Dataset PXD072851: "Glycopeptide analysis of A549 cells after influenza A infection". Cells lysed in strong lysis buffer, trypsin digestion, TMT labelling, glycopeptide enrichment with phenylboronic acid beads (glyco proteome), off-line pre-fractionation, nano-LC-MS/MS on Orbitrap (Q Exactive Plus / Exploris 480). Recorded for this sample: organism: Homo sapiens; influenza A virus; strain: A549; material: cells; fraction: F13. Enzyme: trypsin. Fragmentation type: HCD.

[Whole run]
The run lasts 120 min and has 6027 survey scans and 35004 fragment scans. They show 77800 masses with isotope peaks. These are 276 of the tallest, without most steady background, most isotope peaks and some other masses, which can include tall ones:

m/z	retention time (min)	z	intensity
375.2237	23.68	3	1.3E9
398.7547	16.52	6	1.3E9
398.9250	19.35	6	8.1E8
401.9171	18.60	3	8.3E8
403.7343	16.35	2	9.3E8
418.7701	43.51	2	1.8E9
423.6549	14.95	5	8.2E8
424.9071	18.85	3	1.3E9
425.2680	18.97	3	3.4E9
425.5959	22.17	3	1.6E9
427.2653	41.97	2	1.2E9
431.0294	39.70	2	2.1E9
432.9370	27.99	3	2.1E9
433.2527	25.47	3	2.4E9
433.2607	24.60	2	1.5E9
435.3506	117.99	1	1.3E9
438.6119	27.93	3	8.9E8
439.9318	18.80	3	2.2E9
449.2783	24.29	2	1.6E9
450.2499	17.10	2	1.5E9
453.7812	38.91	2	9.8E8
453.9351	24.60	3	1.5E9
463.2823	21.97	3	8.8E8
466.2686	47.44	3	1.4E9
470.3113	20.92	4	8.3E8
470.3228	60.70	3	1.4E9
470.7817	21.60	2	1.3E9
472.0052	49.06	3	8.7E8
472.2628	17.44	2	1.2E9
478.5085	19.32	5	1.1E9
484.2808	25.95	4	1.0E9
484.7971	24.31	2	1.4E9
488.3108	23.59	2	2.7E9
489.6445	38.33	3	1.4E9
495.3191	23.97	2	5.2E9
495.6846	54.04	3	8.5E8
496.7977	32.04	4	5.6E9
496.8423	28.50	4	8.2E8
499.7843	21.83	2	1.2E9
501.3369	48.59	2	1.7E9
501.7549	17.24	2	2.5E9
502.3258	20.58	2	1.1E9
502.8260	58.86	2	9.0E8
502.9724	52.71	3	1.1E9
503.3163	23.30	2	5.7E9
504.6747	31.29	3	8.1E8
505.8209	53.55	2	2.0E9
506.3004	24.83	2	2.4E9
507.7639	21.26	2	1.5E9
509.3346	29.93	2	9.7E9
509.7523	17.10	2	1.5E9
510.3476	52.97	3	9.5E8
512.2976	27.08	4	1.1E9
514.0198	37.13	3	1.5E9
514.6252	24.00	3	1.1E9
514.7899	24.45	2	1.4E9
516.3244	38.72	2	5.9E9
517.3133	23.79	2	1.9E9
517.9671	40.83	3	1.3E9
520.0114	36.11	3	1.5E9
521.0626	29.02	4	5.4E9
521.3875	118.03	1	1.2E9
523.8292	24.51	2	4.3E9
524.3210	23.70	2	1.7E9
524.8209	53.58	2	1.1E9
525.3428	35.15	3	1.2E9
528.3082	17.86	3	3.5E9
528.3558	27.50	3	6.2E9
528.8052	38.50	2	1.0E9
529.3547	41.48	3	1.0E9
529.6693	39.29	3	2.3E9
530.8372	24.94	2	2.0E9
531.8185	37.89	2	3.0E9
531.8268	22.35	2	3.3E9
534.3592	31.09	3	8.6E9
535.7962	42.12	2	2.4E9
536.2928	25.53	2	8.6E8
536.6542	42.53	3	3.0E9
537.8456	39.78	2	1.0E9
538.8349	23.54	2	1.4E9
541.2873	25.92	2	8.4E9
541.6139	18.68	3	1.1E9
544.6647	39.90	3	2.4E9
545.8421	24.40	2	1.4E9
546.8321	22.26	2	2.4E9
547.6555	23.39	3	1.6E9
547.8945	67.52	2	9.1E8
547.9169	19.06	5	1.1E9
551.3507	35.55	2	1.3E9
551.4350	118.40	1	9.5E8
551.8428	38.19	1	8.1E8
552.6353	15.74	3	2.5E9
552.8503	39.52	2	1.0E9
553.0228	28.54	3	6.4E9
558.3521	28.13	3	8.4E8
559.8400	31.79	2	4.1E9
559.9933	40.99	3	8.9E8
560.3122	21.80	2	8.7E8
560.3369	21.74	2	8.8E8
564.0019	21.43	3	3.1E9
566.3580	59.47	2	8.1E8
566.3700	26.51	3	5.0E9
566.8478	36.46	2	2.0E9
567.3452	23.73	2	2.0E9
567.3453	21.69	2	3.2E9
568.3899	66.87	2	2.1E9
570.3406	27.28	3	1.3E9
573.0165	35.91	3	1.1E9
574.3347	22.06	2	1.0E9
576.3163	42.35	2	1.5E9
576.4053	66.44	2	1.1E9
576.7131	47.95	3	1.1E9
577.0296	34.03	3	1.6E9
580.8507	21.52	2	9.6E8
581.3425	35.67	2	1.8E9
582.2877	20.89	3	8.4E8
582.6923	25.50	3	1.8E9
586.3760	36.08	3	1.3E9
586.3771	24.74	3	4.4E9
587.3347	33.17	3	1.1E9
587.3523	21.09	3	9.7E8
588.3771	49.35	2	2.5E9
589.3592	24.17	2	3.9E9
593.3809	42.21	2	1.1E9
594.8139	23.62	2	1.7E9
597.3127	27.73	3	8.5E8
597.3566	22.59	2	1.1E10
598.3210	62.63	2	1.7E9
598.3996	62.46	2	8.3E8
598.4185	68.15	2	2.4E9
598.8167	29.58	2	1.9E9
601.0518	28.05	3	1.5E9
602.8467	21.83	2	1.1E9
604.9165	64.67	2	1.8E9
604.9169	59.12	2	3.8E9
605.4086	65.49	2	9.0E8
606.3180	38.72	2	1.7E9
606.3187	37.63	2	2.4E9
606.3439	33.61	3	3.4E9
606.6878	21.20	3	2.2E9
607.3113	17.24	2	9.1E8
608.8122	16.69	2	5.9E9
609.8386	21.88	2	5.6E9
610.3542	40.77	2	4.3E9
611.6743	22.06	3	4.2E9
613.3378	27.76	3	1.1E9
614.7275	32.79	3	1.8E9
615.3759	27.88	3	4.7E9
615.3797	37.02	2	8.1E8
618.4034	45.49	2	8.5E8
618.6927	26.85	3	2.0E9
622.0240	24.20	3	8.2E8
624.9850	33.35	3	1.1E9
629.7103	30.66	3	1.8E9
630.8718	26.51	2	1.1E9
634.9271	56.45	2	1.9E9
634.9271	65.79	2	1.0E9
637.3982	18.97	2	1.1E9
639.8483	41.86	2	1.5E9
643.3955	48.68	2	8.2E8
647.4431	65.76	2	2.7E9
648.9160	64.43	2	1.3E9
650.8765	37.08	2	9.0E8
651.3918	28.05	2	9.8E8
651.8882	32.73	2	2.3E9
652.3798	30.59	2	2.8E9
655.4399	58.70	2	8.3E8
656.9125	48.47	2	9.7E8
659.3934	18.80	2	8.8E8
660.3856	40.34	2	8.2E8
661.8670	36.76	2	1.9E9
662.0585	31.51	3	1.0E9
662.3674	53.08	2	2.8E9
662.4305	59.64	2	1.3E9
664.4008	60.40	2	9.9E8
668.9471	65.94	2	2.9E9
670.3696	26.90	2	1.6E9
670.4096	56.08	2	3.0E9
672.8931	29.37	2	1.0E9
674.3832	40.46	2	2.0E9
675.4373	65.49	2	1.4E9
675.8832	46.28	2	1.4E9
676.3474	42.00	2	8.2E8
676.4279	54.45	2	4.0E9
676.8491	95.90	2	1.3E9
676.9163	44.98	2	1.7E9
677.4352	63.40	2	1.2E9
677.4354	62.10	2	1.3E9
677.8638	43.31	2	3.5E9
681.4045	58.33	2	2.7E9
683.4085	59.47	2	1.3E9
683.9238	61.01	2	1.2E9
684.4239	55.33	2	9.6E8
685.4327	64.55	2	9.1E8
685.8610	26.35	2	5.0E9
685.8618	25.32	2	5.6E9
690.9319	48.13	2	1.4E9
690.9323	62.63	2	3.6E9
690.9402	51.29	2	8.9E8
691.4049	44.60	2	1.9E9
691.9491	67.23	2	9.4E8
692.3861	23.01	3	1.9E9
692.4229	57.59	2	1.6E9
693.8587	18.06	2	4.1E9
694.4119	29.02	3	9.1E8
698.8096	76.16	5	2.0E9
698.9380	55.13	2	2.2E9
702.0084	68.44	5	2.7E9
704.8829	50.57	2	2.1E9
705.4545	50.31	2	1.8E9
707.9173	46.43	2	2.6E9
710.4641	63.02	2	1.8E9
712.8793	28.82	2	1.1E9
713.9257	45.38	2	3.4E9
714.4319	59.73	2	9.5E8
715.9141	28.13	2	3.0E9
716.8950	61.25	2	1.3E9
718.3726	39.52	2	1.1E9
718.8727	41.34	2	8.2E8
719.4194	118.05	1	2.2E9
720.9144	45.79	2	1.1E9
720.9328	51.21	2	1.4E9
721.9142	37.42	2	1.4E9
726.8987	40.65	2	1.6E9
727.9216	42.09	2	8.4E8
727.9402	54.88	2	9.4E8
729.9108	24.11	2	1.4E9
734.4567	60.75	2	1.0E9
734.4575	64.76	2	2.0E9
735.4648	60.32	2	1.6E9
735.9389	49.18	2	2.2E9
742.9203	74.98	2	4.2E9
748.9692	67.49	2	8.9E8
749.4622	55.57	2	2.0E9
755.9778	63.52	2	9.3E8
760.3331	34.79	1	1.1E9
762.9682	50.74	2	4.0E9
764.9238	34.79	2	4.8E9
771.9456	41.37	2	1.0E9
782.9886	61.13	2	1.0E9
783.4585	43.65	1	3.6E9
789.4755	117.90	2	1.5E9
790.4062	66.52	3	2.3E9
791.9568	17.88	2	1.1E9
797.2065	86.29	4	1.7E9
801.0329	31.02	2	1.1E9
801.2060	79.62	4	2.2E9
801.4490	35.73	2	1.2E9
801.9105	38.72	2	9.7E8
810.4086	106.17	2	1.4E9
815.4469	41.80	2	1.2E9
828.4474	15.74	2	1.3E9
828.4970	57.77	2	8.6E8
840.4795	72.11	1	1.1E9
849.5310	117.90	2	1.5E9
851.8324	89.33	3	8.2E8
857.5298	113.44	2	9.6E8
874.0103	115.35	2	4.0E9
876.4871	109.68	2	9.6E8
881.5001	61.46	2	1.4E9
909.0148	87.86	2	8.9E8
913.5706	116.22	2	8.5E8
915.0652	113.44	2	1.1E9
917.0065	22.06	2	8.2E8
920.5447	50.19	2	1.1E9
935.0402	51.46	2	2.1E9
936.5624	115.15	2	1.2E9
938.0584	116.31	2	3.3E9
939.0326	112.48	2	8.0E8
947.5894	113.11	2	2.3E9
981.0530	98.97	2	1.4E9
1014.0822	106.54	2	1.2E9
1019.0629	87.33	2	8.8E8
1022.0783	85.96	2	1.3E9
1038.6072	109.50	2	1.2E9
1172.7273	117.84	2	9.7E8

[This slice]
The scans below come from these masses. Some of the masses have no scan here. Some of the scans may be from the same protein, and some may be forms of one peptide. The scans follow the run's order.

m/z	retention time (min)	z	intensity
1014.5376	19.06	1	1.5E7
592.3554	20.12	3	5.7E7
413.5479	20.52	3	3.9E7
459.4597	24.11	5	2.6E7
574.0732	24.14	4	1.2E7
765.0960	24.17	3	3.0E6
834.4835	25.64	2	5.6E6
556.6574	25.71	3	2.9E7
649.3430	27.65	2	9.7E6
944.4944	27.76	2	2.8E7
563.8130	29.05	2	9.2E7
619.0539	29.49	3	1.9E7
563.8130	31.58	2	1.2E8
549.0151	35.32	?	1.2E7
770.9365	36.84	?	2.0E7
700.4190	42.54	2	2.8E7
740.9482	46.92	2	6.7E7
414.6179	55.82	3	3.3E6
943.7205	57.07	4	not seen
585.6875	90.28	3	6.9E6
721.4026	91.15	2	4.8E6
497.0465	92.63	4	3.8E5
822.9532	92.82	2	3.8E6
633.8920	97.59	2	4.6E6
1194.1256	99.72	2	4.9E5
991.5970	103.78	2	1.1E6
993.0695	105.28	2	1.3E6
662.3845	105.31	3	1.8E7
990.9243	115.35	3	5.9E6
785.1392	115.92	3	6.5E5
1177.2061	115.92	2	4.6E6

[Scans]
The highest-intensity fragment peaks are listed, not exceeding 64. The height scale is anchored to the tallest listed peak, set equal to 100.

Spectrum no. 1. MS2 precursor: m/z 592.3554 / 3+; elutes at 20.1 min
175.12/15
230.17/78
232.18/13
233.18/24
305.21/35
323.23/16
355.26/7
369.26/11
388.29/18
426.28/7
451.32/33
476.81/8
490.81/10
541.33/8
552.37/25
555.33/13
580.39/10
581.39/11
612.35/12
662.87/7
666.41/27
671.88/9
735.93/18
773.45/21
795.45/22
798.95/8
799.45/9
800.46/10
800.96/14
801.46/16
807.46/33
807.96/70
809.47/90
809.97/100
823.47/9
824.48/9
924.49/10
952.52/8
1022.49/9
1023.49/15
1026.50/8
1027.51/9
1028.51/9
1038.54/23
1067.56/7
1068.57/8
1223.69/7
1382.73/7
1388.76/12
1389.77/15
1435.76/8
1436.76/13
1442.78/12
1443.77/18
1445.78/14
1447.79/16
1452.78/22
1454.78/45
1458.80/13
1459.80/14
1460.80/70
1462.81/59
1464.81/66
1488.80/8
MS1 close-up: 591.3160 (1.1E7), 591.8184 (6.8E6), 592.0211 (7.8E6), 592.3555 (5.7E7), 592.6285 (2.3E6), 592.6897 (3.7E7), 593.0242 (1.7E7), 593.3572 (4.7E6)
Assignments: 451.32 [y1] | 552.37 [y2] | 666.41 [y3] | 795.45 [y4] | 924.49 [y5] | 1038.54 [y6] | 369.26 [b1++] | 426.28 [b2++] | 490.81 [b3++] | 555.33 [b4++] | 1223.69 [b5] | 612.35 [b5++] | 662.87 [b6++] | 305.21 [tag ion]
Best match: [TMTpro]-K[TMTpro]NEENTK[TMTpro], near certain, 99%
Source protein: Replication factor C subunit 1 (RFC1, P35251)

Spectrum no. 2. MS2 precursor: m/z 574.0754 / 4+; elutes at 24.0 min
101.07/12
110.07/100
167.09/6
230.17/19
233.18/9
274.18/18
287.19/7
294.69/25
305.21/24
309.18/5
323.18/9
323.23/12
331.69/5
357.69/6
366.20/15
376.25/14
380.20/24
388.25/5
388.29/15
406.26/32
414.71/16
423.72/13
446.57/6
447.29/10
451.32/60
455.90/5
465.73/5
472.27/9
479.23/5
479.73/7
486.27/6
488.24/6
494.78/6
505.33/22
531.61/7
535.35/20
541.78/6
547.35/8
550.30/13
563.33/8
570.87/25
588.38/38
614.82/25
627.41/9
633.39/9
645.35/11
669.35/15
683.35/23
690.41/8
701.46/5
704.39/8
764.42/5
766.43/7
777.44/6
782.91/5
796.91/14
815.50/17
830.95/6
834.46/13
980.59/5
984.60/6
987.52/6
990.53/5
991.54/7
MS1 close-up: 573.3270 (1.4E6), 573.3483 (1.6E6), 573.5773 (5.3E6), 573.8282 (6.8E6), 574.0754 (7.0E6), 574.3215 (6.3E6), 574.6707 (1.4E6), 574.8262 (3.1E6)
Assignments: 451.32 [y1] | 588.38 [y2] | 294.69 [y2++] | 701.46 [y3] | 815.50 [y4] | 830.95 [y12++] | 406.26 [b1] | 505.33 [b2] | 633.39 [b3] | 690.41 [b4] | 777.44 [b5] | 834.46 [b6] | 486.27 [b7++] | 550.30 [b8++] | 614.82 [b9++] | 683.35 [b10++] | 455.90 [b10+++] | 796.91 [b12++] | 531.61 [b12+++] | 541.78 [b8-NH3++] | 101.07 [imm(Q)] | 110.07 [imm(H)] | 305.21 [tag ion]
Best match: [TMTpro]-TVQGSGHQEHINIHK[TMTpro], near certain, 99%
Source protein: Src substrate cortactin (CTTN, Q14247)

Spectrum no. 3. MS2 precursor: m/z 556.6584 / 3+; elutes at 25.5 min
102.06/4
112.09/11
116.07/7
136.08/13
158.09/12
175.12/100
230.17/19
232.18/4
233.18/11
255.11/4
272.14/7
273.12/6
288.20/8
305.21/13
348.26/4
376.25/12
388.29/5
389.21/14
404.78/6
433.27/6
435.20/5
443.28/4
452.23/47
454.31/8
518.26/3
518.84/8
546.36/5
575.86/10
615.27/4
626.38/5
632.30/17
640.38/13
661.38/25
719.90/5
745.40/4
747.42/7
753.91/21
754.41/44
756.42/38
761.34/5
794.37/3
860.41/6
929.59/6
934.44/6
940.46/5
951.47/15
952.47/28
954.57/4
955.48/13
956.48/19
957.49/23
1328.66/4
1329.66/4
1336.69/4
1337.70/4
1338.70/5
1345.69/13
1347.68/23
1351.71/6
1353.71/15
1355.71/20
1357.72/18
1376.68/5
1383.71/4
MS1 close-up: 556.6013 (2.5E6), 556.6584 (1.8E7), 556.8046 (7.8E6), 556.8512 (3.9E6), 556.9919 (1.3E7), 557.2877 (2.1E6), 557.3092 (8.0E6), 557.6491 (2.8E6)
Assignments: 175.12 [y1] | 389.21 [y3] | 518.26 [y4] | 632.30 [y5] | 761.34 [y6] | 860.41 [y7] | 376.25 [b1] | 404.78 [b2++] | 454.31 [b3++] | 518.84 [b4++] | 575.86 [b5++] | 640.38 [b6++] | 747.42 [b8++] | 158.09 [y1-NH3] | 272.14 [y2-H2O] | 273.12 [y2-NH3] | 615.27 [y5-NH3] | 348.26 [a1] | 102.06 [imm(E)] | 112.09 [imm(R-NH3)] | 305.21 [tag ion]
Best match: [TMTpro]-AK[TMTpro]VENEVDR, near certain, 99%
Source protein: Tetraspanin-3 (TSPAN3, O60637)

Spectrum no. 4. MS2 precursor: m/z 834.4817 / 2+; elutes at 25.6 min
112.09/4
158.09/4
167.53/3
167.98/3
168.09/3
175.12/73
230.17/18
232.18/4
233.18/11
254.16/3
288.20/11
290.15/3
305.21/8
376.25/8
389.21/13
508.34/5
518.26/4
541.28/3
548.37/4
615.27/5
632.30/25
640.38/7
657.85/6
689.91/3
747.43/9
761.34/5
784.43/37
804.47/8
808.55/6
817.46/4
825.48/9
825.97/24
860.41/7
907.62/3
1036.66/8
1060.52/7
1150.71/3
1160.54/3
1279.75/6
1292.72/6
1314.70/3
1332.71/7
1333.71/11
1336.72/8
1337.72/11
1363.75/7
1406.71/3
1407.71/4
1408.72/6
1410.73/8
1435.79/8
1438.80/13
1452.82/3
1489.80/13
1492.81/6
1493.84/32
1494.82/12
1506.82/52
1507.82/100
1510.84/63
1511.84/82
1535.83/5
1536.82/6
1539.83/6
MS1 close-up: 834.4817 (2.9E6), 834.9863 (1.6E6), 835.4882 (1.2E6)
The same neutral mass as scan 3, at another charge and at about the same time. Recurring here: scan 3's b6++, b8++, y1, y3, y4, y5, y6 and y7.
Assignments: 175.12 [y1] | 290.15 [y2] | 389.21 [y3] | 518.26 [y4] | 632.30 [y5] | 761.34 [y6] | 860.41 [y7] | 1292.72 [y8] | 376.25 [b1] | 808.55 [b2] | 907.62 [b3] | 1036.66 [b4] | 1150.71 [b5] | 1279.75 [b6] | 640.38 [b6++] | 689.91 [b7++] | 1493.84 [b8] | 747.43 [b8++] | 158.09 [y1-NH3] | 615.27 [y5-NH3] | 825.48 [precursor-H2O++] | 825.97 [precursor-NH3++] | 112.09 [imm(R-NH3)] | 305.21 [tag ion]
Best match: [TMTpro]-AK[TMTpro]VENEVDR, near certain, 99%
Source protein: Tetraspanin-3 (TSPAN3, O60637)

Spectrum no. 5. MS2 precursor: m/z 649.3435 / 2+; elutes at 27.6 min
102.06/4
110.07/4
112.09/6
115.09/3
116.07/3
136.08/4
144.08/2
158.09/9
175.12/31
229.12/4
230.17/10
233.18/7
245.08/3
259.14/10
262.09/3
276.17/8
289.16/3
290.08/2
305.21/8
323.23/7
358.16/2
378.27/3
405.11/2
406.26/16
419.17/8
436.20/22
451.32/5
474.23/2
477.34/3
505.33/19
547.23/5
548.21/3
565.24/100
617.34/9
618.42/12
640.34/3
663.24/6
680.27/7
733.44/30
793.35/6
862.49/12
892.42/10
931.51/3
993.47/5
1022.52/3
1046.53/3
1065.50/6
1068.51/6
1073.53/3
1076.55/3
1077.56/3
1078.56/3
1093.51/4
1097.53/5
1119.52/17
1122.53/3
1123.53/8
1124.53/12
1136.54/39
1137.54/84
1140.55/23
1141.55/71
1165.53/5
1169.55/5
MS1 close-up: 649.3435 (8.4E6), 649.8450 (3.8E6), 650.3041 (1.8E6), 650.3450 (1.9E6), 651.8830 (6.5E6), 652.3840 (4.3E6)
Assignments: 175.12 [y1] | 276.17 [y2] | 436.20 [y3] | 565.24 [y4] | 680.27 [y5] | 793.35 [y6] | 892.42 [y7] | 406.26 [b1] | 505.33 [b2] | 618.42 [b3] | 733.44 [b4] | 862.49 [b5] | 1022.52 [b6] | 158.09 [y1-NH3] | 259.14 [y2-NH3] | 419.17 [y3-NH3] | 547.23 [y4-H2O] | 548.21 [y4-NH3] | 663.24 [y5-NH3] | 378.27 [a1] | 477.34 [a2] | 640.34 [precursor-H2O++] | 229.12 [internal ID] | 245.08 [internal DE] | 262.09 [internal C[Carbamidomethyl]T] | 290.08 [internal EC[Carbamidomethyl]] | 358.16 [internal IDE] | 405.11 [internal DEC[Carbamidomethyl]] | 102.06 [imm(E)] | 112.09 [imm(R-NH3)] | 305.21 [tag ion]
Best match: [TMTpro]-TVIDEC[Carbamidomethyl]TR, near certain, 99%
Source protein: Zinc finger and BTB domain-containing protein 20 (ZBTB20, Q9HC78)

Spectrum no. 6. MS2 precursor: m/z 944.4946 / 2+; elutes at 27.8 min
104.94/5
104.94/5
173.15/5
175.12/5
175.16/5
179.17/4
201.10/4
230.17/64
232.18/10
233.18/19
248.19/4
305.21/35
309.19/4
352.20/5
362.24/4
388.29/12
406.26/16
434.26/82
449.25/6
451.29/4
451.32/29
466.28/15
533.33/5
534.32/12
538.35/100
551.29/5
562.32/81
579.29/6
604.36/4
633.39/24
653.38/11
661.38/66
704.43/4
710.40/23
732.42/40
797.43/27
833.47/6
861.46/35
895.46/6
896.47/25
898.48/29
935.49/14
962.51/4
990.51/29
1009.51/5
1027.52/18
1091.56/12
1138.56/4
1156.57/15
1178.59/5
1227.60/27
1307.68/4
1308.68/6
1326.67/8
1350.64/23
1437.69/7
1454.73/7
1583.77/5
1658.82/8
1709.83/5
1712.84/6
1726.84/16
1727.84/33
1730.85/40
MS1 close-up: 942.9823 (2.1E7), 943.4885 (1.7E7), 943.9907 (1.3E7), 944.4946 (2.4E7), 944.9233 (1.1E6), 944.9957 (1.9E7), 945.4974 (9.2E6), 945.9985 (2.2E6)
Assignments: 451.32 [y1] | 538.35 [y2] | 653.38 [y3] | 710.40 [y4] | 797.43 [y5] | 898.48 [y6] | 1027.52 [y7] | 1156.57 [y8] | 1227.60 [y9] | 1326.67 [y10] | 1454.73 [y11] | 434.26 [b1] | 562.32 [b2] | 661.38 [b3] | 732.42 [b4] | 861.46 [b5] | 990.51 [b6] | 1091.56 [b7] | 1178.59 [b8] | 1350.64 [b10] | 1009.51 [y7-H2O] | 1138.56 [y8-H2O] | 406.26 [a1] | 534.32 [a2] | 633.39 [a3] | 704.43 [a4] | 833.47 [a5] | 962.51 [a6] | 935.49 [precursor-H2O++] | 305.21 [tag ion]
Best match: [TMTpro]-EQVAEETSGDSK[TMTpro], near certain, 99%
Source protein: Replication factor C subunit 1 (RFC1, P35251)

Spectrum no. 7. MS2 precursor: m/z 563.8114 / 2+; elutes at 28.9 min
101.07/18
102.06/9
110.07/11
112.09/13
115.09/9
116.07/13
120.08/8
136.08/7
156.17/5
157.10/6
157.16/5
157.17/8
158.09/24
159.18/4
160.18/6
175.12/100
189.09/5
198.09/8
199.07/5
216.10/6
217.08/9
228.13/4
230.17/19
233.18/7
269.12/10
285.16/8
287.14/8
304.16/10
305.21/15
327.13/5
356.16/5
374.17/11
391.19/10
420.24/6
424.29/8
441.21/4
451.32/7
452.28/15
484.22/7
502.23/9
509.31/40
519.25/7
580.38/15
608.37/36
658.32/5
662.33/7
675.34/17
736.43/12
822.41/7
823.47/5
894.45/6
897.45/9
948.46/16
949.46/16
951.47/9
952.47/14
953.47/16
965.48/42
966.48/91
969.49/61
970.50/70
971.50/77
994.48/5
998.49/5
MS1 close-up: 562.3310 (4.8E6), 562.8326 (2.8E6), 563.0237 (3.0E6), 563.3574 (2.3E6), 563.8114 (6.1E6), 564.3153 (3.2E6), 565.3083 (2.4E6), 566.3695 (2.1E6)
Assignments: 175.12 [y1] | 304.16 [y2] | 391.19 [y3] | 519.25 [y4] | 675.34 [y6] | 452.28 [b1] | 509.31 [b2] | 608.37 [b3] | 736.43 [b4] | 823.47 [b5] | 158.09 [y1-NH3] | 287.14 [y2-NH3] | 374.17 [y3-NH3] | 502.23 [y4-NH3] | 658.32 [y6-NH3] | 424.29 [a1] | 580.38 [a3] | 285.16 [internal GVQ] | 101.07 [imm(Q)] | 102.06 [imm(E)] | 112.09 [imm(R-NH3)] | 120.08 [imm(F)] | 305.21 [tag ion]
Best match: [TMTpro]-FGVQSER, near certain, 99%
Source protein: Src substrate cortactin (CTTN, Q14247)

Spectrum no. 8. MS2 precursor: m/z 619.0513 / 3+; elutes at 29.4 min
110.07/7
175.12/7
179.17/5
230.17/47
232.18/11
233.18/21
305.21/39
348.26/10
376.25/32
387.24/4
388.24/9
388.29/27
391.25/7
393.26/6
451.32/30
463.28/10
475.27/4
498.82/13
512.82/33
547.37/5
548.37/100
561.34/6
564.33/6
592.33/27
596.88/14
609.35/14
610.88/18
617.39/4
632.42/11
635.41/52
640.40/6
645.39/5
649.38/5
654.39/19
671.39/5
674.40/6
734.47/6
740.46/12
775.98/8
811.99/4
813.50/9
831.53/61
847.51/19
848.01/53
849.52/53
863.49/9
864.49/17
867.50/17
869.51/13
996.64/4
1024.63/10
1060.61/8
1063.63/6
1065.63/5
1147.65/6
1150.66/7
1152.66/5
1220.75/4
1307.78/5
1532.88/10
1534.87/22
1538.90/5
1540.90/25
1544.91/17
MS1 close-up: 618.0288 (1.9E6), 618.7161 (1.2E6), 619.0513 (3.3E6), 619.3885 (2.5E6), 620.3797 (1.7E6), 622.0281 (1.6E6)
Assignments: 451.32 [y1] | 548.37 [y2] | 635.41 [y3] | 734.47 [y4] | 831.53 [y5] | 632.42 [y6++] | 740.46 [y8++] | 376.25 [b1] | 463.28 [b2] | 592.33 [b3] | 1024.63 [b4] | 512.82 [b4++] | 561.34 [b5++] | 1220.75 [b6] | 610.88 [b6++] | 1307.78 [b7] | 654.39 [b7++] | 617.39 [y3-H2O] | 645.39 [b7-H2O++] | 348.26 [a1] | 564.33 [a3] | 996.64 [a4] | 649.38 [internal SEK[TMTpro]] | 305.21 [tag ion]
Best match: [TMTpro]-ASEK[TMTpro]PVSPK[TMTpro], very likely, 90%
Source protein: Rho guanine nucleotide exchange factor 7 (ARHGEF7, Q14155)

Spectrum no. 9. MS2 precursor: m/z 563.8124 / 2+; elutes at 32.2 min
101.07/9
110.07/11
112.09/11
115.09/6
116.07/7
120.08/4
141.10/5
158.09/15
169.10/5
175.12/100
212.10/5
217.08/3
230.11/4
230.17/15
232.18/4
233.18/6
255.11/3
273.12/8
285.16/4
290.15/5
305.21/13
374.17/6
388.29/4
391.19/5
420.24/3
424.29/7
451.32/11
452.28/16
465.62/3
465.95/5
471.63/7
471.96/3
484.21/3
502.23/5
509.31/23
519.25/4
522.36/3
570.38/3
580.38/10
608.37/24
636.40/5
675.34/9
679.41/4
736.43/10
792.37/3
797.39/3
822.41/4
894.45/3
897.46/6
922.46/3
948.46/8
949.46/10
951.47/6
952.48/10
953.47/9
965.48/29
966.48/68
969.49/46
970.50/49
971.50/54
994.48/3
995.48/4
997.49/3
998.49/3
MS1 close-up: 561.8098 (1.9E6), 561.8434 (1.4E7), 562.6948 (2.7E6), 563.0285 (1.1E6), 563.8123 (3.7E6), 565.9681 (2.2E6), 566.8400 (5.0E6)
Assignments: 175.12 [y1] | 290.15 [y2] | 391.19 [y3] | 519.25 [y4] | 675.34 [y6] | 452.28 [b1] | 509.31 [b2] | 608.37 [b3] | 736.43 [b4] | 158.09 [y1-NH3] | 273.12 [y2-NH3] | 374.17 [y3-NH3] | 502.23 [y4-NH3] | 424.29 [a1] | 580.38 [a3] | 285.16 [internal GVQ] | 101.07 [imm(Q)] | 112.09 [imm(R-NH3)] | 120.08 [imm(F)] | 305.21 [tag ion]
Best match: [TMTpro]-FGVQTDR, near certain, 99%
Source protein: Src substrate cortactin (CTTN, Q14247)

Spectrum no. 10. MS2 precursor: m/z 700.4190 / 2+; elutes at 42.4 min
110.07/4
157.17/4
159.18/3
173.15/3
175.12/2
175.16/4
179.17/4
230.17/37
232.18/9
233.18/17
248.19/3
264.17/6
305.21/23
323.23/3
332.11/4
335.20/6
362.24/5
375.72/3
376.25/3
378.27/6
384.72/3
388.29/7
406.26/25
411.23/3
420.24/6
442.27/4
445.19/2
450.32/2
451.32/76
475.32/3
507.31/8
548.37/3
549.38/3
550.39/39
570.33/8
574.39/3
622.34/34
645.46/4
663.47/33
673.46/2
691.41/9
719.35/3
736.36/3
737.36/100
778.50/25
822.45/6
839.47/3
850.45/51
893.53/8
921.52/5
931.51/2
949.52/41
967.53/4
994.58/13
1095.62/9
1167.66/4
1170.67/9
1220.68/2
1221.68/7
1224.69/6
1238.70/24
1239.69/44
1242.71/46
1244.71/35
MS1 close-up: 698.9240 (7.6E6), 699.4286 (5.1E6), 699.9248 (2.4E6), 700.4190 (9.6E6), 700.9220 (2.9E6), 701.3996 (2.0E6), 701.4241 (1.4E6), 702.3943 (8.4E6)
Assignments: 451.32 [y1] | 550.39 [y2] | 663.47 [y3] | 778.50 [y4] | 893.53 [y5] | 994.58 [y6] | 406.26 [b1] | 507.31 [b2] | 622.34 [b3] | 737.36 [b4] | 850.45 [b5] | 949.52 [b6] | 645.46 [y3-H2O] | 719.35 [b4-H2O] | 931.51 [b6-H2O] | 378.27 [a1] | 822.45 [a5] | 921.52 [a6] | 691.41 [precursor-H2O++] | 332.11 [internal TDD] | 445.19 [internal TDDI] | 305.21 [tag ion]
Best match: [TMTpro]-TTDDIVK[TMTpro], near certain, 99%
Source protein: Rab-like protein 6 (RABL6, Q3YEC7)

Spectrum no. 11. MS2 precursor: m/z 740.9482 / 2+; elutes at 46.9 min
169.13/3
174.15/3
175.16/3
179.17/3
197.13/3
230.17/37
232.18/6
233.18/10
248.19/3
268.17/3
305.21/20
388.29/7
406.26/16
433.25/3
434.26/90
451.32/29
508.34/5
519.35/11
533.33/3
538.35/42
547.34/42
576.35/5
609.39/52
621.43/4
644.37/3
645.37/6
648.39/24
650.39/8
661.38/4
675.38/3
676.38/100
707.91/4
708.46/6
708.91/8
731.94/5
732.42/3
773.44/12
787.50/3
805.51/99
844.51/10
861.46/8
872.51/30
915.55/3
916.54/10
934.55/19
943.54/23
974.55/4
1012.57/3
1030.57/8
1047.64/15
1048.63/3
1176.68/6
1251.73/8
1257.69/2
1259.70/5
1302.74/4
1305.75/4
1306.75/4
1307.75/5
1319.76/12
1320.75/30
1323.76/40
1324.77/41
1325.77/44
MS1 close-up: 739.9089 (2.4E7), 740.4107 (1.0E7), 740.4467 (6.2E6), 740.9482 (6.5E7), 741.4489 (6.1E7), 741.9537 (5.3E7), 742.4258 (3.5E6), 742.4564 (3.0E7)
Assignments: 451.32 [y1] | 538.35 [y2] | 609.39 [y3] | 708.46 [y4] | 805.51 [y5] | 934.55 [y6] | 1047.64 [y7] | 434.26 [b1] | 547.34 [b2] | 676.38 [b3] | 773.44 [b4] | 872.51 [b5] | 943.54 [b6] | 1030.57 [b7] | 787.50 [y5-H2O] | 916.54 [y6-H2O] | 1012.57 [b7-H2O] | 406.26 [a1] | 519.35 [a2] | 648.39 [a3] | 844.51 [a5] | 915.55 [a6] | 731.94 [precursor-H2O++] | 169.13 [internal PV-CO] | 197.13 [internal PV] | 268.17 [internal PVA] | 305.21 [tag ion]
Best match: [TMTpro]-EIEPVASK[TMTpro], near certain, 99%
Source protein: Replication factor C subunit 1 (RFC1, P35251)

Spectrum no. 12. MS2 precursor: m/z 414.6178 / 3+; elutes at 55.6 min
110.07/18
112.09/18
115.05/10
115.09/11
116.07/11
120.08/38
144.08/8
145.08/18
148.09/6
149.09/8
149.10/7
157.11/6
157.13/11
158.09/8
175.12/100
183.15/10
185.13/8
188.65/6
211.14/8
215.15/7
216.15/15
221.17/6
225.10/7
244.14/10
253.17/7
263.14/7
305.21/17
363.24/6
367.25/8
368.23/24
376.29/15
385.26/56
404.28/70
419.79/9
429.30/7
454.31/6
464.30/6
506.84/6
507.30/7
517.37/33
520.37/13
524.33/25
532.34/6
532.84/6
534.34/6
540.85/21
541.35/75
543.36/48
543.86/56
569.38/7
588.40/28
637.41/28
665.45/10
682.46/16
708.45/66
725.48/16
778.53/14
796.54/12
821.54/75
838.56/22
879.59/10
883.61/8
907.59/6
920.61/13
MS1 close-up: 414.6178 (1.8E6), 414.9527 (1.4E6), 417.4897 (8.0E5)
Assignments: 175.12 [y1] | 385.26 [y3] | 541.35 [y4] | 725.48 [y6] | 363.24 [y6++] | 838.56 [y7] | 419.79 [y7++] | 404.28 [b1] | 517.37 [b2] | 588.40 [b3] | 429.30 [b5++] | 157.11 [y1-H2O] | 158.09 [y1-NH3] | 367.25 [y3-H2O] | 368.23 [y3-NH3] | 524.33 [y4-NH3] | 637.41 [y5-NH3] | 708.45 [y6-NH3] | 821.54 [y7-NH3] | 376.29 [a1] | 157.13 [internal IA-CO] | 183.15 [internal PI-CO] | 185.13 [internal IA] | 211.14 [internal PI] | 454.31 [internal IAIR] | 112.09 [imm(R-NH3)] | 305.21 [tag ion]
Best match: [TMTpro]-VIAIRPIR, near certain, 99%
Source protein: Lon protease homolog 2, peroxisomal (LONP2, Q86WA8)

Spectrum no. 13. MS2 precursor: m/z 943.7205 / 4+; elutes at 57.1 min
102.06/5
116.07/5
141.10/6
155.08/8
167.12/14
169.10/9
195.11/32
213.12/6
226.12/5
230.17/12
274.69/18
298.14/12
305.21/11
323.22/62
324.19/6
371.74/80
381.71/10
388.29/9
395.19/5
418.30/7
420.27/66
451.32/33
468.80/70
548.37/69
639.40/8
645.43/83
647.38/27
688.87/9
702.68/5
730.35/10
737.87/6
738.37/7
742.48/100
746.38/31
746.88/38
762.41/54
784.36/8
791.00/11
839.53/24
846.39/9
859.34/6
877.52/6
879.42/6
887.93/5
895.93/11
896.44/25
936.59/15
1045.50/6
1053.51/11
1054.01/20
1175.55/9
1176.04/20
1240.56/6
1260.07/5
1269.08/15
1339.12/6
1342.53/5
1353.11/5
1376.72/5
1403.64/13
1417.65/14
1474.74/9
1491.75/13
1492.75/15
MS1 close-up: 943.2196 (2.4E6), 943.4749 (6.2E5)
Assignments: 451.32 [y1] | 548.37 [y2] | 274.69 [y2++] | 645.43 [y3] | 323.22 [y3++] | 742.48 [y4] | 371.74 [y4++] | 839.53 [y5] | 420.27 [y5++] | 936.59 [y6] | 468.80 [y6++] | 647.38 [b3] | 324.19 [b3++] | 762.41 [b4] | 381.71 [b4++] | 1376.72 [b9] | 688.87 [b9++] | 1491.75 [b10] | 746.38 [b10++] | 895.93 [b13++] | 1053.51 [b16++] | 702.68 [b16+++] | 1175.55 [b18++] | 737.87 [b10-NH3++] | 1260.07 [b20-NH3++] | 141.10 [internal PA-CO] | 155.08 [internal GP] | 167.12 [internal PP-CO] | 169.10 [internal PA] | 195.11 [internal PP] | 226.12 [internal GPA] | 298.14 [internal PAE] | 395.19 [internal PAEP] | 102.06 [imm(E)] | 305.21 [tag ion] | 738.37 [b10-NH3++ iso1] | 746.88 [b10++ iso1] | 896.44 [b13++ iso1] | 1054.01 [b16++ iso1] | 1176.04 [b18++ iso1] | 1492.75 [b10 iso1]
Best match: [TMTpro]-RADDFPVRDDPSDVTDEDEGPAEPPPPPK[TMTpro] at M+3, very likely, 90%
Source protein: Rab-like protein 6 (RABL6, Q3YEC7)

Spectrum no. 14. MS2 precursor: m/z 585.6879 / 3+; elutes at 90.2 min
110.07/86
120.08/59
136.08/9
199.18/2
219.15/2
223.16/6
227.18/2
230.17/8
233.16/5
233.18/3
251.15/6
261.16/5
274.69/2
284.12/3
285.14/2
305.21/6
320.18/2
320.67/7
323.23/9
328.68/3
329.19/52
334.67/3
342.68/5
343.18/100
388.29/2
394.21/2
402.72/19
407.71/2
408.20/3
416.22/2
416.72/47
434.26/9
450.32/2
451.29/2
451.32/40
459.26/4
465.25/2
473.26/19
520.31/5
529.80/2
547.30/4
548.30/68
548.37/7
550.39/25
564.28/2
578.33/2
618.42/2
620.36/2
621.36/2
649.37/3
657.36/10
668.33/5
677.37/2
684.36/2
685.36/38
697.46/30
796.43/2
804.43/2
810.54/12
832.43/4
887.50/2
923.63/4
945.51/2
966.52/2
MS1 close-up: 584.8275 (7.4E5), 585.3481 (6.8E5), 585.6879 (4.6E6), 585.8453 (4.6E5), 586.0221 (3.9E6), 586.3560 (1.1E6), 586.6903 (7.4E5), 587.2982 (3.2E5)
Assignments: 451.32 [y1] | 550.39 [y2] | 697.46 [y3] | 810.54 [y4] | 923.63 [y5] | 434.26 [b1] | 548.30 [b2] | 685.36 [b3] | 343.18 [b3++] | 832.43 [b4] | 416.72 [b4++] | 945.51 [b5] | 473.26 [b5++] | 529.80 [b6++] | 668.33 [b3-NH3] | 334.67 [b3-NH3++] | 407.71 [b4-H2O++] | 408.20 [b4-NH3++] | 520.31 [a2] | 657.36 [a3] | 804.43 [a4] | 199.18 [internal LI-CO] | 227.18 [internal LI] | 233.16 [internal FL-CO] | 261.16 [internal FL] | 285.14 [internal HF] | 110.07 [imm(H)] | 120.08 [imm(F)] | 305.21 [tag ion]
Best match: [TMTpro]-ENHFLIFVK[TMTpro], near certain, 99%
Source protein: Schlafen family member 5 (SLFN5, Q08AF3)

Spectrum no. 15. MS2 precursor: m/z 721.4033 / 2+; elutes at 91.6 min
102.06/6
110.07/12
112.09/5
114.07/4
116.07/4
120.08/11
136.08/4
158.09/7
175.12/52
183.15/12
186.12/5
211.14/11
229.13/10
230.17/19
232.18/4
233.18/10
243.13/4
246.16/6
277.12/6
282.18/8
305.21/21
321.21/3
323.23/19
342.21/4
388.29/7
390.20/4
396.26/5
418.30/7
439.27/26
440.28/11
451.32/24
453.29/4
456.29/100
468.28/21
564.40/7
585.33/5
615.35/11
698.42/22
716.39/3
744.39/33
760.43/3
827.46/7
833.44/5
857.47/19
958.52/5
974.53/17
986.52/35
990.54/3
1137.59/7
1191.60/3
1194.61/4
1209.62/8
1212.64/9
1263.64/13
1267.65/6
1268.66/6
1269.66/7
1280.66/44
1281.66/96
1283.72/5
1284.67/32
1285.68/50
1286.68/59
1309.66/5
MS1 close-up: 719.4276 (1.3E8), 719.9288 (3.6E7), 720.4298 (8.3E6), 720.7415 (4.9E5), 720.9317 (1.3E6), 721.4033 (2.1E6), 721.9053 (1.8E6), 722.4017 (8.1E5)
Assignments: 175.12 [y1] | 246.16 [y2] | 456.29 [y4] | 585.33 [y5] | 698.42 [y6] | 827.46 [y7] | 974.53 [y8] | 468.28 [b1] | 615.35 [b2] | 744.39 [b3] | 857.47 [b4] | 986.52 [b5] | 158.09 [y1-NH3] | 229.13 [y2-NH3] | 342.21 [y3-NH3] | 439.27 [y4-NH3] | 440.28 [a1] | 716.39 [a3] | 958.52 [a5] | 183.15 [internal PL-CO] | 211.14 [internal PL] | 243.13 [internal EL] | 277.12 [internal FE] | 282.18 [internal PLA] | 390.20 [internal FEL] | 102.06 [imm(E)] | 112.09 [imm(R-NH3)] | 120.08 [imm(F)] | 136.08 [imm(Y)] | 305.21 [tag ion]
Best match: [TMTpro]-YFELEPLAR, near certain, 99%
Source protein: ADP-ribosylation factor-like protein 15 (ARL15, Q9NXU5)

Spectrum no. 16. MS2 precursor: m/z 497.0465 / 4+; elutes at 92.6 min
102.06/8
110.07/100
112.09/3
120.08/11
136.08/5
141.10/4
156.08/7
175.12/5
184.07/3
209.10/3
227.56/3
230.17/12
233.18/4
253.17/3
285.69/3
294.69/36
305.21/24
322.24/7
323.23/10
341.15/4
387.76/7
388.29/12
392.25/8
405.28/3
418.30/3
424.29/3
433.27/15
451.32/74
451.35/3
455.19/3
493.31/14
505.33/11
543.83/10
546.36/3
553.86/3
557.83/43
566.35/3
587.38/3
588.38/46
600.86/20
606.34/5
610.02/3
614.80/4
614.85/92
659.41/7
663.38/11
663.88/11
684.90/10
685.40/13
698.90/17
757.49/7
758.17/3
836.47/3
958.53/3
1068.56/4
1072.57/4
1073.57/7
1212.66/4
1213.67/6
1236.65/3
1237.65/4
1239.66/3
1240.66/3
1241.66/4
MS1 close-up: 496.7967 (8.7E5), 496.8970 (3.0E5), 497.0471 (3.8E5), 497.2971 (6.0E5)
Assignments: no assignments
Best match: not identified

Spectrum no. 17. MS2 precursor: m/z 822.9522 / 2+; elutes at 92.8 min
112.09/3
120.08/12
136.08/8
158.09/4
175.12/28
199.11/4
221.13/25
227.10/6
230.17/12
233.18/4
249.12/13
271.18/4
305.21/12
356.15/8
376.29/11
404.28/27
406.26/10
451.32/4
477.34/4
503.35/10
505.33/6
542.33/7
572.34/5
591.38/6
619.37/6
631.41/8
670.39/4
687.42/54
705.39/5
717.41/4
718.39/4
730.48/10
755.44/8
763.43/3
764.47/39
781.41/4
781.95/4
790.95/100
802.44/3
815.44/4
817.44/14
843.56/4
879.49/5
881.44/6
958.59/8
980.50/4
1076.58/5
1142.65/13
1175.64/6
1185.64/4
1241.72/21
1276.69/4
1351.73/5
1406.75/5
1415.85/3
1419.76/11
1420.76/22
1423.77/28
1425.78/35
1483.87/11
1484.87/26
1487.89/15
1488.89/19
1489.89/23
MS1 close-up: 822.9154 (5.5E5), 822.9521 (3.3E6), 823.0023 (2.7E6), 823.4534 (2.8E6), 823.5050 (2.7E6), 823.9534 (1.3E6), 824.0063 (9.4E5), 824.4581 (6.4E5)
Assignments: 175.12 [y1] | 764.47 [y6] | 879.49 [y7] | 406.26 [b1] | 505.33 [b2] | 619.37 [b3] | 881.44 [b5] | 158.09 [y1-NH3] | 271.18 [y2-NH3] | 1076.58 [y9-CH4SO] | 1175.64 [y10-CH4SO] | 817.44 [b5-CH4SO] | 980.50 [b6-CH4SO] | 477.34 [a2] | 591.38 [a3] | 790.95 [precursor-CH4SO++] | 112.09 [imm(R-NH3)] | 136.08 [imm(Y)] | 305.21 [tag ion]
Best match: [TMTpro]-TVNM[Oxidation]DYLSLLR, near certain, 99%
Source protein: Replication factor C subunit 1 (RFC1, P35251)
Probable second peptide in the scan: [TMTpro]-VVGAVIDQGLITR/2 at m/z 823.00, with 503.35 [b2] | 631.41 [b4] | 687.42 [y6] | 730.48 [b5] | 802.44 [y7] | 843.56 [b6] | 958.59 [b7] | 1142.65 [y11] | 1241.72 [y12]

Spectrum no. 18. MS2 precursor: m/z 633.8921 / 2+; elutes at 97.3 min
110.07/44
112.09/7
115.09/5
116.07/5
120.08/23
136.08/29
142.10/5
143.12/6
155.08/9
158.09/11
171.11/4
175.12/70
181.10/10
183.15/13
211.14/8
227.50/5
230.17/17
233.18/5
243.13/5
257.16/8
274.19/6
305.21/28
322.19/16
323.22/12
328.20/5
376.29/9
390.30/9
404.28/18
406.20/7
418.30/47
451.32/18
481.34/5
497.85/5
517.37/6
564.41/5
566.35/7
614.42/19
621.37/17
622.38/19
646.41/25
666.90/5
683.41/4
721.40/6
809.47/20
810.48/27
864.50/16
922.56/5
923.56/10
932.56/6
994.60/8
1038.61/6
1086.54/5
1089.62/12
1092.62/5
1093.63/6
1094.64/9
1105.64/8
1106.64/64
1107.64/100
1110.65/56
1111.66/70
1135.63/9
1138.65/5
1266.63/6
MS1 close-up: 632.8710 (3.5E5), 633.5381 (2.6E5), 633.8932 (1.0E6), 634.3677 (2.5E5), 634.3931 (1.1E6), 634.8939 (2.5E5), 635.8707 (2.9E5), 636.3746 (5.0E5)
Assignments: 175.12 [y1] | 274.19 [y2] | 621.37 [y5] | 404.28 [b1] | 517.37 [b2] | 646.41 [b3] | 809.47 [b4] | 922.56 [b5] | 158.09 [y1-NH3] | 257.16 [y2-NH3] | 328.20 [y3-NH3] | 376.29 [a1] | 406.20 [internal LEY] | 112.09 [imm(R-NH3)] | 136.08 [imm(Y)] | 305.21 [tag ion]
Best match: [TMTpro]-VLEYLAVR, near certain, 99%
Source protein: Lon protease homolog 2, peroxisomal (LONP2, Q86WA8)

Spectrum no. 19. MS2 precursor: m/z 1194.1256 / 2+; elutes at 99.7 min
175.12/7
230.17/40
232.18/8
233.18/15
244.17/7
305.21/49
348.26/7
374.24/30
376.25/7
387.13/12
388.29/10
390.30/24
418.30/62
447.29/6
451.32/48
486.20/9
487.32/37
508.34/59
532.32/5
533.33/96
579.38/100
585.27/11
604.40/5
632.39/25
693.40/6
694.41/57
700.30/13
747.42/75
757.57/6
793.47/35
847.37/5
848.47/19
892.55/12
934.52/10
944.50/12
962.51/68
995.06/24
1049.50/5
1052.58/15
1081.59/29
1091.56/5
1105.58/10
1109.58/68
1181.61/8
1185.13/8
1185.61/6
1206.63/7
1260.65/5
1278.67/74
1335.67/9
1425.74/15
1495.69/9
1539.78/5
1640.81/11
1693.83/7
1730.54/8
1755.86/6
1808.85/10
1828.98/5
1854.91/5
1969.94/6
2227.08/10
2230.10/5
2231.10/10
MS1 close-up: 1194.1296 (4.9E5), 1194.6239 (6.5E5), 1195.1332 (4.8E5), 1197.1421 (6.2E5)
Assignments: 451.32 [y1] | 508.34 [y2] | 579.38 [y3] | 694.41 [y4] | 793.47 [y5] | 892.55 [y6] | 1052.58 [y7] | 1181.61 [y8] | 1278.67 [y9] | 1425.74 [y10] | 1539.78 [y11] | 1640.81 [y12] | 1755.86 [y13] | 1854.91 [y14] | 1969.94 [y15] | 418.30 [b1] | 533.33 [b2] | 632.39 [b3] | 747.42 [b4] | 848.47 [b5] | 962.51 [b6] | 1109.58 [b7] | 1206.63 [b8] | 1335.67 [b9] | 1495.69 [b10] | 1808.85 [b13] | 1260.65 [y9-H2O] | 944.50 [b6-H2O] | 1091.56 [b7-H2O] | 390.30 [a1] | 604.40 [a3] | 934.52 [a6] | 1081.59 [a7] | 1185.61 [precursor-NH3++] | 387.13 [internal PEC[Carbamidomethyl]] | 486.20 [internal PEC[Carbamidomethyl]V] | 585.27 [internal PEC[Carbamidomethyl]VV] | 700.30 [internal PEC[Carbamidomethyl]VVD] | 305.21 [tag ion]
Best match: [TMTpro]-IDVDTNFPEC[Carbamidomethyl]VVDAGK[TMTpro], near certain, 99%
Source protein: Schlafen family member 5 (SLFN5, Q08AF3)

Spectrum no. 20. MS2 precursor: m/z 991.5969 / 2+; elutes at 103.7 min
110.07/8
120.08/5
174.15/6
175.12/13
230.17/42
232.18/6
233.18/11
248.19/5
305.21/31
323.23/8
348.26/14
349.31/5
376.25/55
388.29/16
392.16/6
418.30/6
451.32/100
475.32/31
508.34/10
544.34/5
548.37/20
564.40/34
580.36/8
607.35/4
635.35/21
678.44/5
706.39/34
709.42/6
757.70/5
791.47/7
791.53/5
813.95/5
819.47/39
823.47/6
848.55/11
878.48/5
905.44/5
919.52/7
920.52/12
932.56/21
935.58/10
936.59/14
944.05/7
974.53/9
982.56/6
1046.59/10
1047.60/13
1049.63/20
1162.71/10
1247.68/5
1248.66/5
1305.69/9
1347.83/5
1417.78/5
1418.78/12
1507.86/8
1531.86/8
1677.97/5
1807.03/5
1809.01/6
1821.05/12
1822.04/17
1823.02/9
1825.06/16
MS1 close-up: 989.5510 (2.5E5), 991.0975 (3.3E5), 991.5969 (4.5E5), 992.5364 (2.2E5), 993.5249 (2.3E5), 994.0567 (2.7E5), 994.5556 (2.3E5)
Assignments: 451.32 [y1] | 564.40 [y2] | 791.53 [y5] | 848.55 [y6] | 935.58 [y7] | 1049.63 [y8] | 1162.71 [y9] | 376.25 [b1] | 475.32 [b2] | 635.35 [b3] | 706.39 [b4] | 819.47 [b5] | 932.56 [b6] | 1046.59 [b7] | 1247.68 [b10] | 1417.78 [b12] | 348.26 [a1] | 607.35 [a3] | 791.47 [a5] | 305.21 [tag ion] | 936.59 [y7 iso1] | 1047.60 [b7 iso1] | 1418.78 [b12 iso1]
Best match: [TMTpro]-AVC[Carbamidomethyl]ALLNSGGGIIK[TMTpro] at M+1, near certain, 99%
Source protein: Schlafen family member 5 (SLFN5, Q08AF3)

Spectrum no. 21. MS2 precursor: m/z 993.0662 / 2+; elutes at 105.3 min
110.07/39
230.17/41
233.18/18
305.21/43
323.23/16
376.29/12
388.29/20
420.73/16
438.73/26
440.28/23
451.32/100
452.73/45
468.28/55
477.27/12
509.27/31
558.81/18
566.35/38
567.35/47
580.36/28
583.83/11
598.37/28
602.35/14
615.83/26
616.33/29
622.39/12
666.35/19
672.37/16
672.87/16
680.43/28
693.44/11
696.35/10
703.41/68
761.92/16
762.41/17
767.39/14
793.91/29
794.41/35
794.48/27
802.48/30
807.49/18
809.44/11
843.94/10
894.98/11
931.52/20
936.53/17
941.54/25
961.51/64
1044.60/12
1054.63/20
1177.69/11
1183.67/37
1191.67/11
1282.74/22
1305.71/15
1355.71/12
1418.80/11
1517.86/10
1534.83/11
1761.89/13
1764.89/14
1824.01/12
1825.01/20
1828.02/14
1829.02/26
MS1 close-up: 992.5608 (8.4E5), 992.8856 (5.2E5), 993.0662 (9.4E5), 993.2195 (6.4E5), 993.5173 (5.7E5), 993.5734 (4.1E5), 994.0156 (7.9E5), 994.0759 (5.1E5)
Assignments: 451.32 [y1] | 566.35 [y2] | 703.41 [y3] | 802.48 [y4] | 931.52 [y5] | 1044.60 [y6] | 1191.67 [y7] | 1305.71 [y8] | 1418.80 [y9] | 1517.86 [y10] | 468.28 [b1] | 567.35 [b2] | 680.43 [b3] | 794.48 [b4] | 941.54 [b5] | 1054.63 [b6] | 1183.67 [b7] | 1282.74 [b8] | 1534.83 [b10] | 440.28 [a1] | 110.07 [imm(H)] | 305.21 [tag ion]
Best match: [TMTpro]-YVLNFLEVHDK[TMTpro], very likely, 90%
Source protein: Schlafen family member 5 (SLFN5, Q08AF3)

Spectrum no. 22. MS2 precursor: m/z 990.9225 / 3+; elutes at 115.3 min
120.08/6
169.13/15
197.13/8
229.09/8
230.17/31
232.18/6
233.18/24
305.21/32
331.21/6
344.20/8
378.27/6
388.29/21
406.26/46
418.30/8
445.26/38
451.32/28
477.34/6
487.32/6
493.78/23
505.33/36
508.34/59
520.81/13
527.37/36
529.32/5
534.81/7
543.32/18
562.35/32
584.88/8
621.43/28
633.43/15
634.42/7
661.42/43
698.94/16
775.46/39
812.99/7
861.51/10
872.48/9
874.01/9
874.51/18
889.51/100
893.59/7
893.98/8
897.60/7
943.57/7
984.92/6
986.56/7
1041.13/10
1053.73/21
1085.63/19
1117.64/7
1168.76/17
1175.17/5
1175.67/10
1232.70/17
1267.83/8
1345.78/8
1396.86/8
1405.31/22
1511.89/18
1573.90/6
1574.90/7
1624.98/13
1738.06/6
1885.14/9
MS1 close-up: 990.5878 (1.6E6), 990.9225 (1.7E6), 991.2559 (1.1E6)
Assignments: 451.32 [y1] | 508.34 [y2] | 621.43 [y3] | 1053.73 [y4] | 527.37 [y4++] | 1168.76 [y5] | 584.88 [y5++] | 1267.83 [y6] | 634.42 [y6++] | 1396.86 [y7] | 698.94 [y7++] | 1511.89 [y8] | 1624.98 [y9] | 812.99 [y9++] | 1738.06 [y10] | 1885.14 [y11] | 1041.13 [y13++] | 406.26 [b1] | 505.33 [b2] | 562.35 [b3] | 661.42 [b4] | 775.46 [b5] | 889.51 [b6] | 986.56 [b7] | 1085.63 [b8] | 1232.70 [b9] | 1345.78 [b10] | 1573.90 [b12] | 1175.17 [b16++] | 487.32 [b2-H2O] | 872.48 [b6-NH3] | 378.27 [a1] | 477.34 [a2] | 633.43 [a4] | 861.51 [a6] | 984.92 [precursor-NH3+++] | 169.13 [internal PV-CO] | 197.13 [internal PV] | 229.09 [internal NN] | 344.20 [internal PVF] | 120.08 [imm(F)] | 305.21 [tag ion] | 1175.67 [b16++ iso1] | 1574.90 [b12 iso1]
Best match: [TMTpro]-TVGVNNPVFLLDEVDK[TMTpro]LGK[TMTpro] at M+1, near certain, 99%
Source protein: Lon protease homolog 2, peroxisomal (LONP2, Q86WA8)

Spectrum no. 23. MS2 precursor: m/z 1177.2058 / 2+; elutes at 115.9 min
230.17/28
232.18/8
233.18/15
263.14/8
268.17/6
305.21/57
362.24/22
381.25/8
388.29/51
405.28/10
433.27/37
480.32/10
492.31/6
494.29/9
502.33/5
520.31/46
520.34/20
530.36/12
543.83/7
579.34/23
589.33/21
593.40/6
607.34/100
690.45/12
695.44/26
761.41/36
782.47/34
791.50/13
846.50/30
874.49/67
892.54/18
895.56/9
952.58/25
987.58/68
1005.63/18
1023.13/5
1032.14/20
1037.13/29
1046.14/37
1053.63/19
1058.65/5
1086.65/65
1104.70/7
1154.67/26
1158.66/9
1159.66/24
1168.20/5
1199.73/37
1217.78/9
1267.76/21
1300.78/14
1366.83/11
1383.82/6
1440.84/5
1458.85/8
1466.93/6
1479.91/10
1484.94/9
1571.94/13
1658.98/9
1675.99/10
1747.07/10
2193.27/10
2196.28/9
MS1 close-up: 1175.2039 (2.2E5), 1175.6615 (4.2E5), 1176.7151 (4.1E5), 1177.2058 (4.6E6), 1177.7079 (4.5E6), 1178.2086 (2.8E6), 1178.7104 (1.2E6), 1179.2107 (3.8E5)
Assignments: 263.14 [y2] | 695.44 [y3] | 782.47 [y4] | 895.56 [y5] | 952.58 [y6] | 1053.63 [y7] | 1154.67 [y8] | 1267.76 [y9] | 1366.83 [y10] | 1479.91 [y11] | 1747.07 [y14] | 362.24 [b1] | 433.27 [b2] | 520.31 [b3] | 607.34 [b4] | 761.41 [b6] | 874.49 [b7] | 987.58 [b8] | 1086.65 [b9] | 1199.73 [b10] | 1300.78 [b11] | 1458.85 [b13] | 1571.94 [b14] | 1658.98 [b15] | 1046.14 [b16++] | 589.33 [b4-H2O] | 1383.82 [b12-H2O] | 1440.84 [b13-H2O] | 1037.13 [b16-H2O++] | 405.28 [a2] | 492.31 [a3] | 579.34 [a4] | 846.50 [a7] | 1058.65 [a9] | 1168.20 [precursor-H2O++] | 268.17 [internal PGI] | 381.25 [internal PGIL] | 480.32 [internal PGILV] | 502.33 [internal SK[TMTpro]-H2O] | 520.34 [internal SK[TMTpro]] | 530.36 [internal K[TMTpro]P] | 593.40 [internal PGILVL] | 690.45 [internal GLSK[TMTpro]] | 305.21 [tag ion]
Best match: [TMTpro]-GASSPGILVLTTGLSK[TMTpro]PF, near certain, 99%
Source protein: Rho guanine nucleotide exchange factor 7 (ARHGEF7, Q14155)

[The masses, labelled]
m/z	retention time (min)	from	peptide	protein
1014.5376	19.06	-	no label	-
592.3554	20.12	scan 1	[TMTpro]-K[TMTpro]NEENTK[TMTpro]	RFC1
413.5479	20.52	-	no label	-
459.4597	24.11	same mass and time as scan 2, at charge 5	[TMTpro]-TVQGSGHQEHINIHK[TMTpro]	CTTN
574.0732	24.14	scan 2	[TMTpro]-TVQGSGHQEHINIHK[TMTpro]	CTTN
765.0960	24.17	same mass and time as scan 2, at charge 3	[TMTpro]-TVQGSGHQEHINIHK[TMTpro]	CTTN
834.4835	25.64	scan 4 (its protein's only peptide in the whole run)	[TMTpro]-AK[TMTpro]VENEVDR	TSPAN3 (rests on one peptide)
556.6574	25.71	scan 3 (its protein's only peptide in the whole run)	[TMTpro]-AK[TMTpro]VENEVDR	TSPAN3 (rests on one peptide)
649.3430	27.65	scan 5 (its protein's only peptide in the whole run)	[TMTpro]-TVIDEC[Carbamidomethyl]TR	ZBTB20 (rests on one peptide)
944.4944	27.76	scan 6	[TMTpro]-EQVAEETSGDSK[TMTpro]	RFC1
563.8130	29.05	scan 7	[TMTpro]-FGVQSER	CTTN
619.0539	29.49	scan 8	[TMTpro]-ASEK[TMTpro]PVSPK[TMTpro]	ARHGEF7
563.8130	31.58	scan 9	[TMTpro]-FGVQTDR	CTTN
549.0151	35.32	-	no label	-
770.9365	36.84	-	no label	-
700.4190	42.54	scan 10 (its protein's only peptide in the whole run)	[TMTpro]-TTDDIVK[TMTpro]	RABL6 (rests on one peptide)
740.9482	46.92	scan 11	[TMTpro]-EIEPVASK[TMTpro]	RFC1
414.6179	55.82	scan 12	[TMTpro]-VIAIRPIR	LONP2
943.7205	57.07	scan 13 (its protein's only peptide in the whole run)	[TMTpro]-RADDFPVRDDPSDVTDEDEGPAEPPPPPK[TMTpro] at M+3	RABL6 (rests on one peptide)
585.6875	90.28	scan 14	[TMTpro]-ENHFLIFVK[TMTpro]	SLFN5
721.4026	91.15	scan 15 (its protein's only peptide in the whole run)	[TMTpro]-YFELEPLAR	ARL15 (rests on one peptide)
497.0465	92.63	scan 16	no label	-
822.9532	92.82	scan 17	[TMTpro]-TVNM[Oxidation]DYLSLLR	RFC1
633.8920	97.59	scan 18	[TMTpro]-VLEYLAVR	LONP2
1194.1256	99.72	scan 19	[TMTpro]-IDVDTNFPEC[Carbamidomethyl]VVDAGK[TMTpro]	SLFN5
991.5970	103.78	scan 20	[TMTpro]-AVC[Carbamidomethyl]ALLNSGGGIIK[TMTpro] at M+1	SLFN5
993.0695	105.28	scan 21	[TMTpro]-YVLNFLEVHDK[TMTpro]	SLFN5
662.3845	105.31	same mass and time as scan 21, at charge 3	[TMTpro]-YVLNFLEVHDK[TMTpro]	SLFN5
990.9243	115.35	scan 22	[TMTpro]-TVGVNNPVFLLDEVDK[TMTpro]LGK[TMTpro] at M+1	LONP2
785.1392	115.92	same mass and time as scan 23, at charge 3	[TMTpro]-GASSPGILVLTTGLSK[TMTpro]PF	ARHGEF7
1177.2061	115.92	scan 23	[TMTpro]-GASSPGILVLTTGLSK[TMTpro]PF	ARHGEF7

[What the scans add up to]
- Scans 1, 6, 11 and 17: 4 peptides of Replication factor C subunit 1 (RFC1, P35251). These scans cover residues 143-149, 332-339, 557-568 and 993-1003 of its 1148 residues.
- Scans 2, 7 and 9: 3 peptides of Src substrate cortactin (CTTN, Q14247). These scans cover residues 43-57, 236-242 and 273-279 of its 550 residues.
- Scans 8 and 23: 2 peptides of Rho guanine nucleotide exchange factor 7 (ARHGEF7, Q14155). These scans cover residues 243-251 and 390-407 of its 803 residues.
- Scans 10 and 13: 2 peptides of Rab-like protein 6 (RABL6, Q3YEC7). These scans cover residues 89-95 and 585-613 of its 729 residues.
- Scans 12, 18 and 22: 3 peptides of Lon protease homolog 2, peroxisomal (LONP2, Q86WA8). These scans cover residues 242-249, 353-360 and 431-449 of its 852 residues.
- Scans 14, 19, 20 and 21: 4 peptides of Schlafen family member 5 (SLFN5, Q08AF3). These scans cover residues 5-20, 46-59, 92-100 and 276-286 of its 891 residues.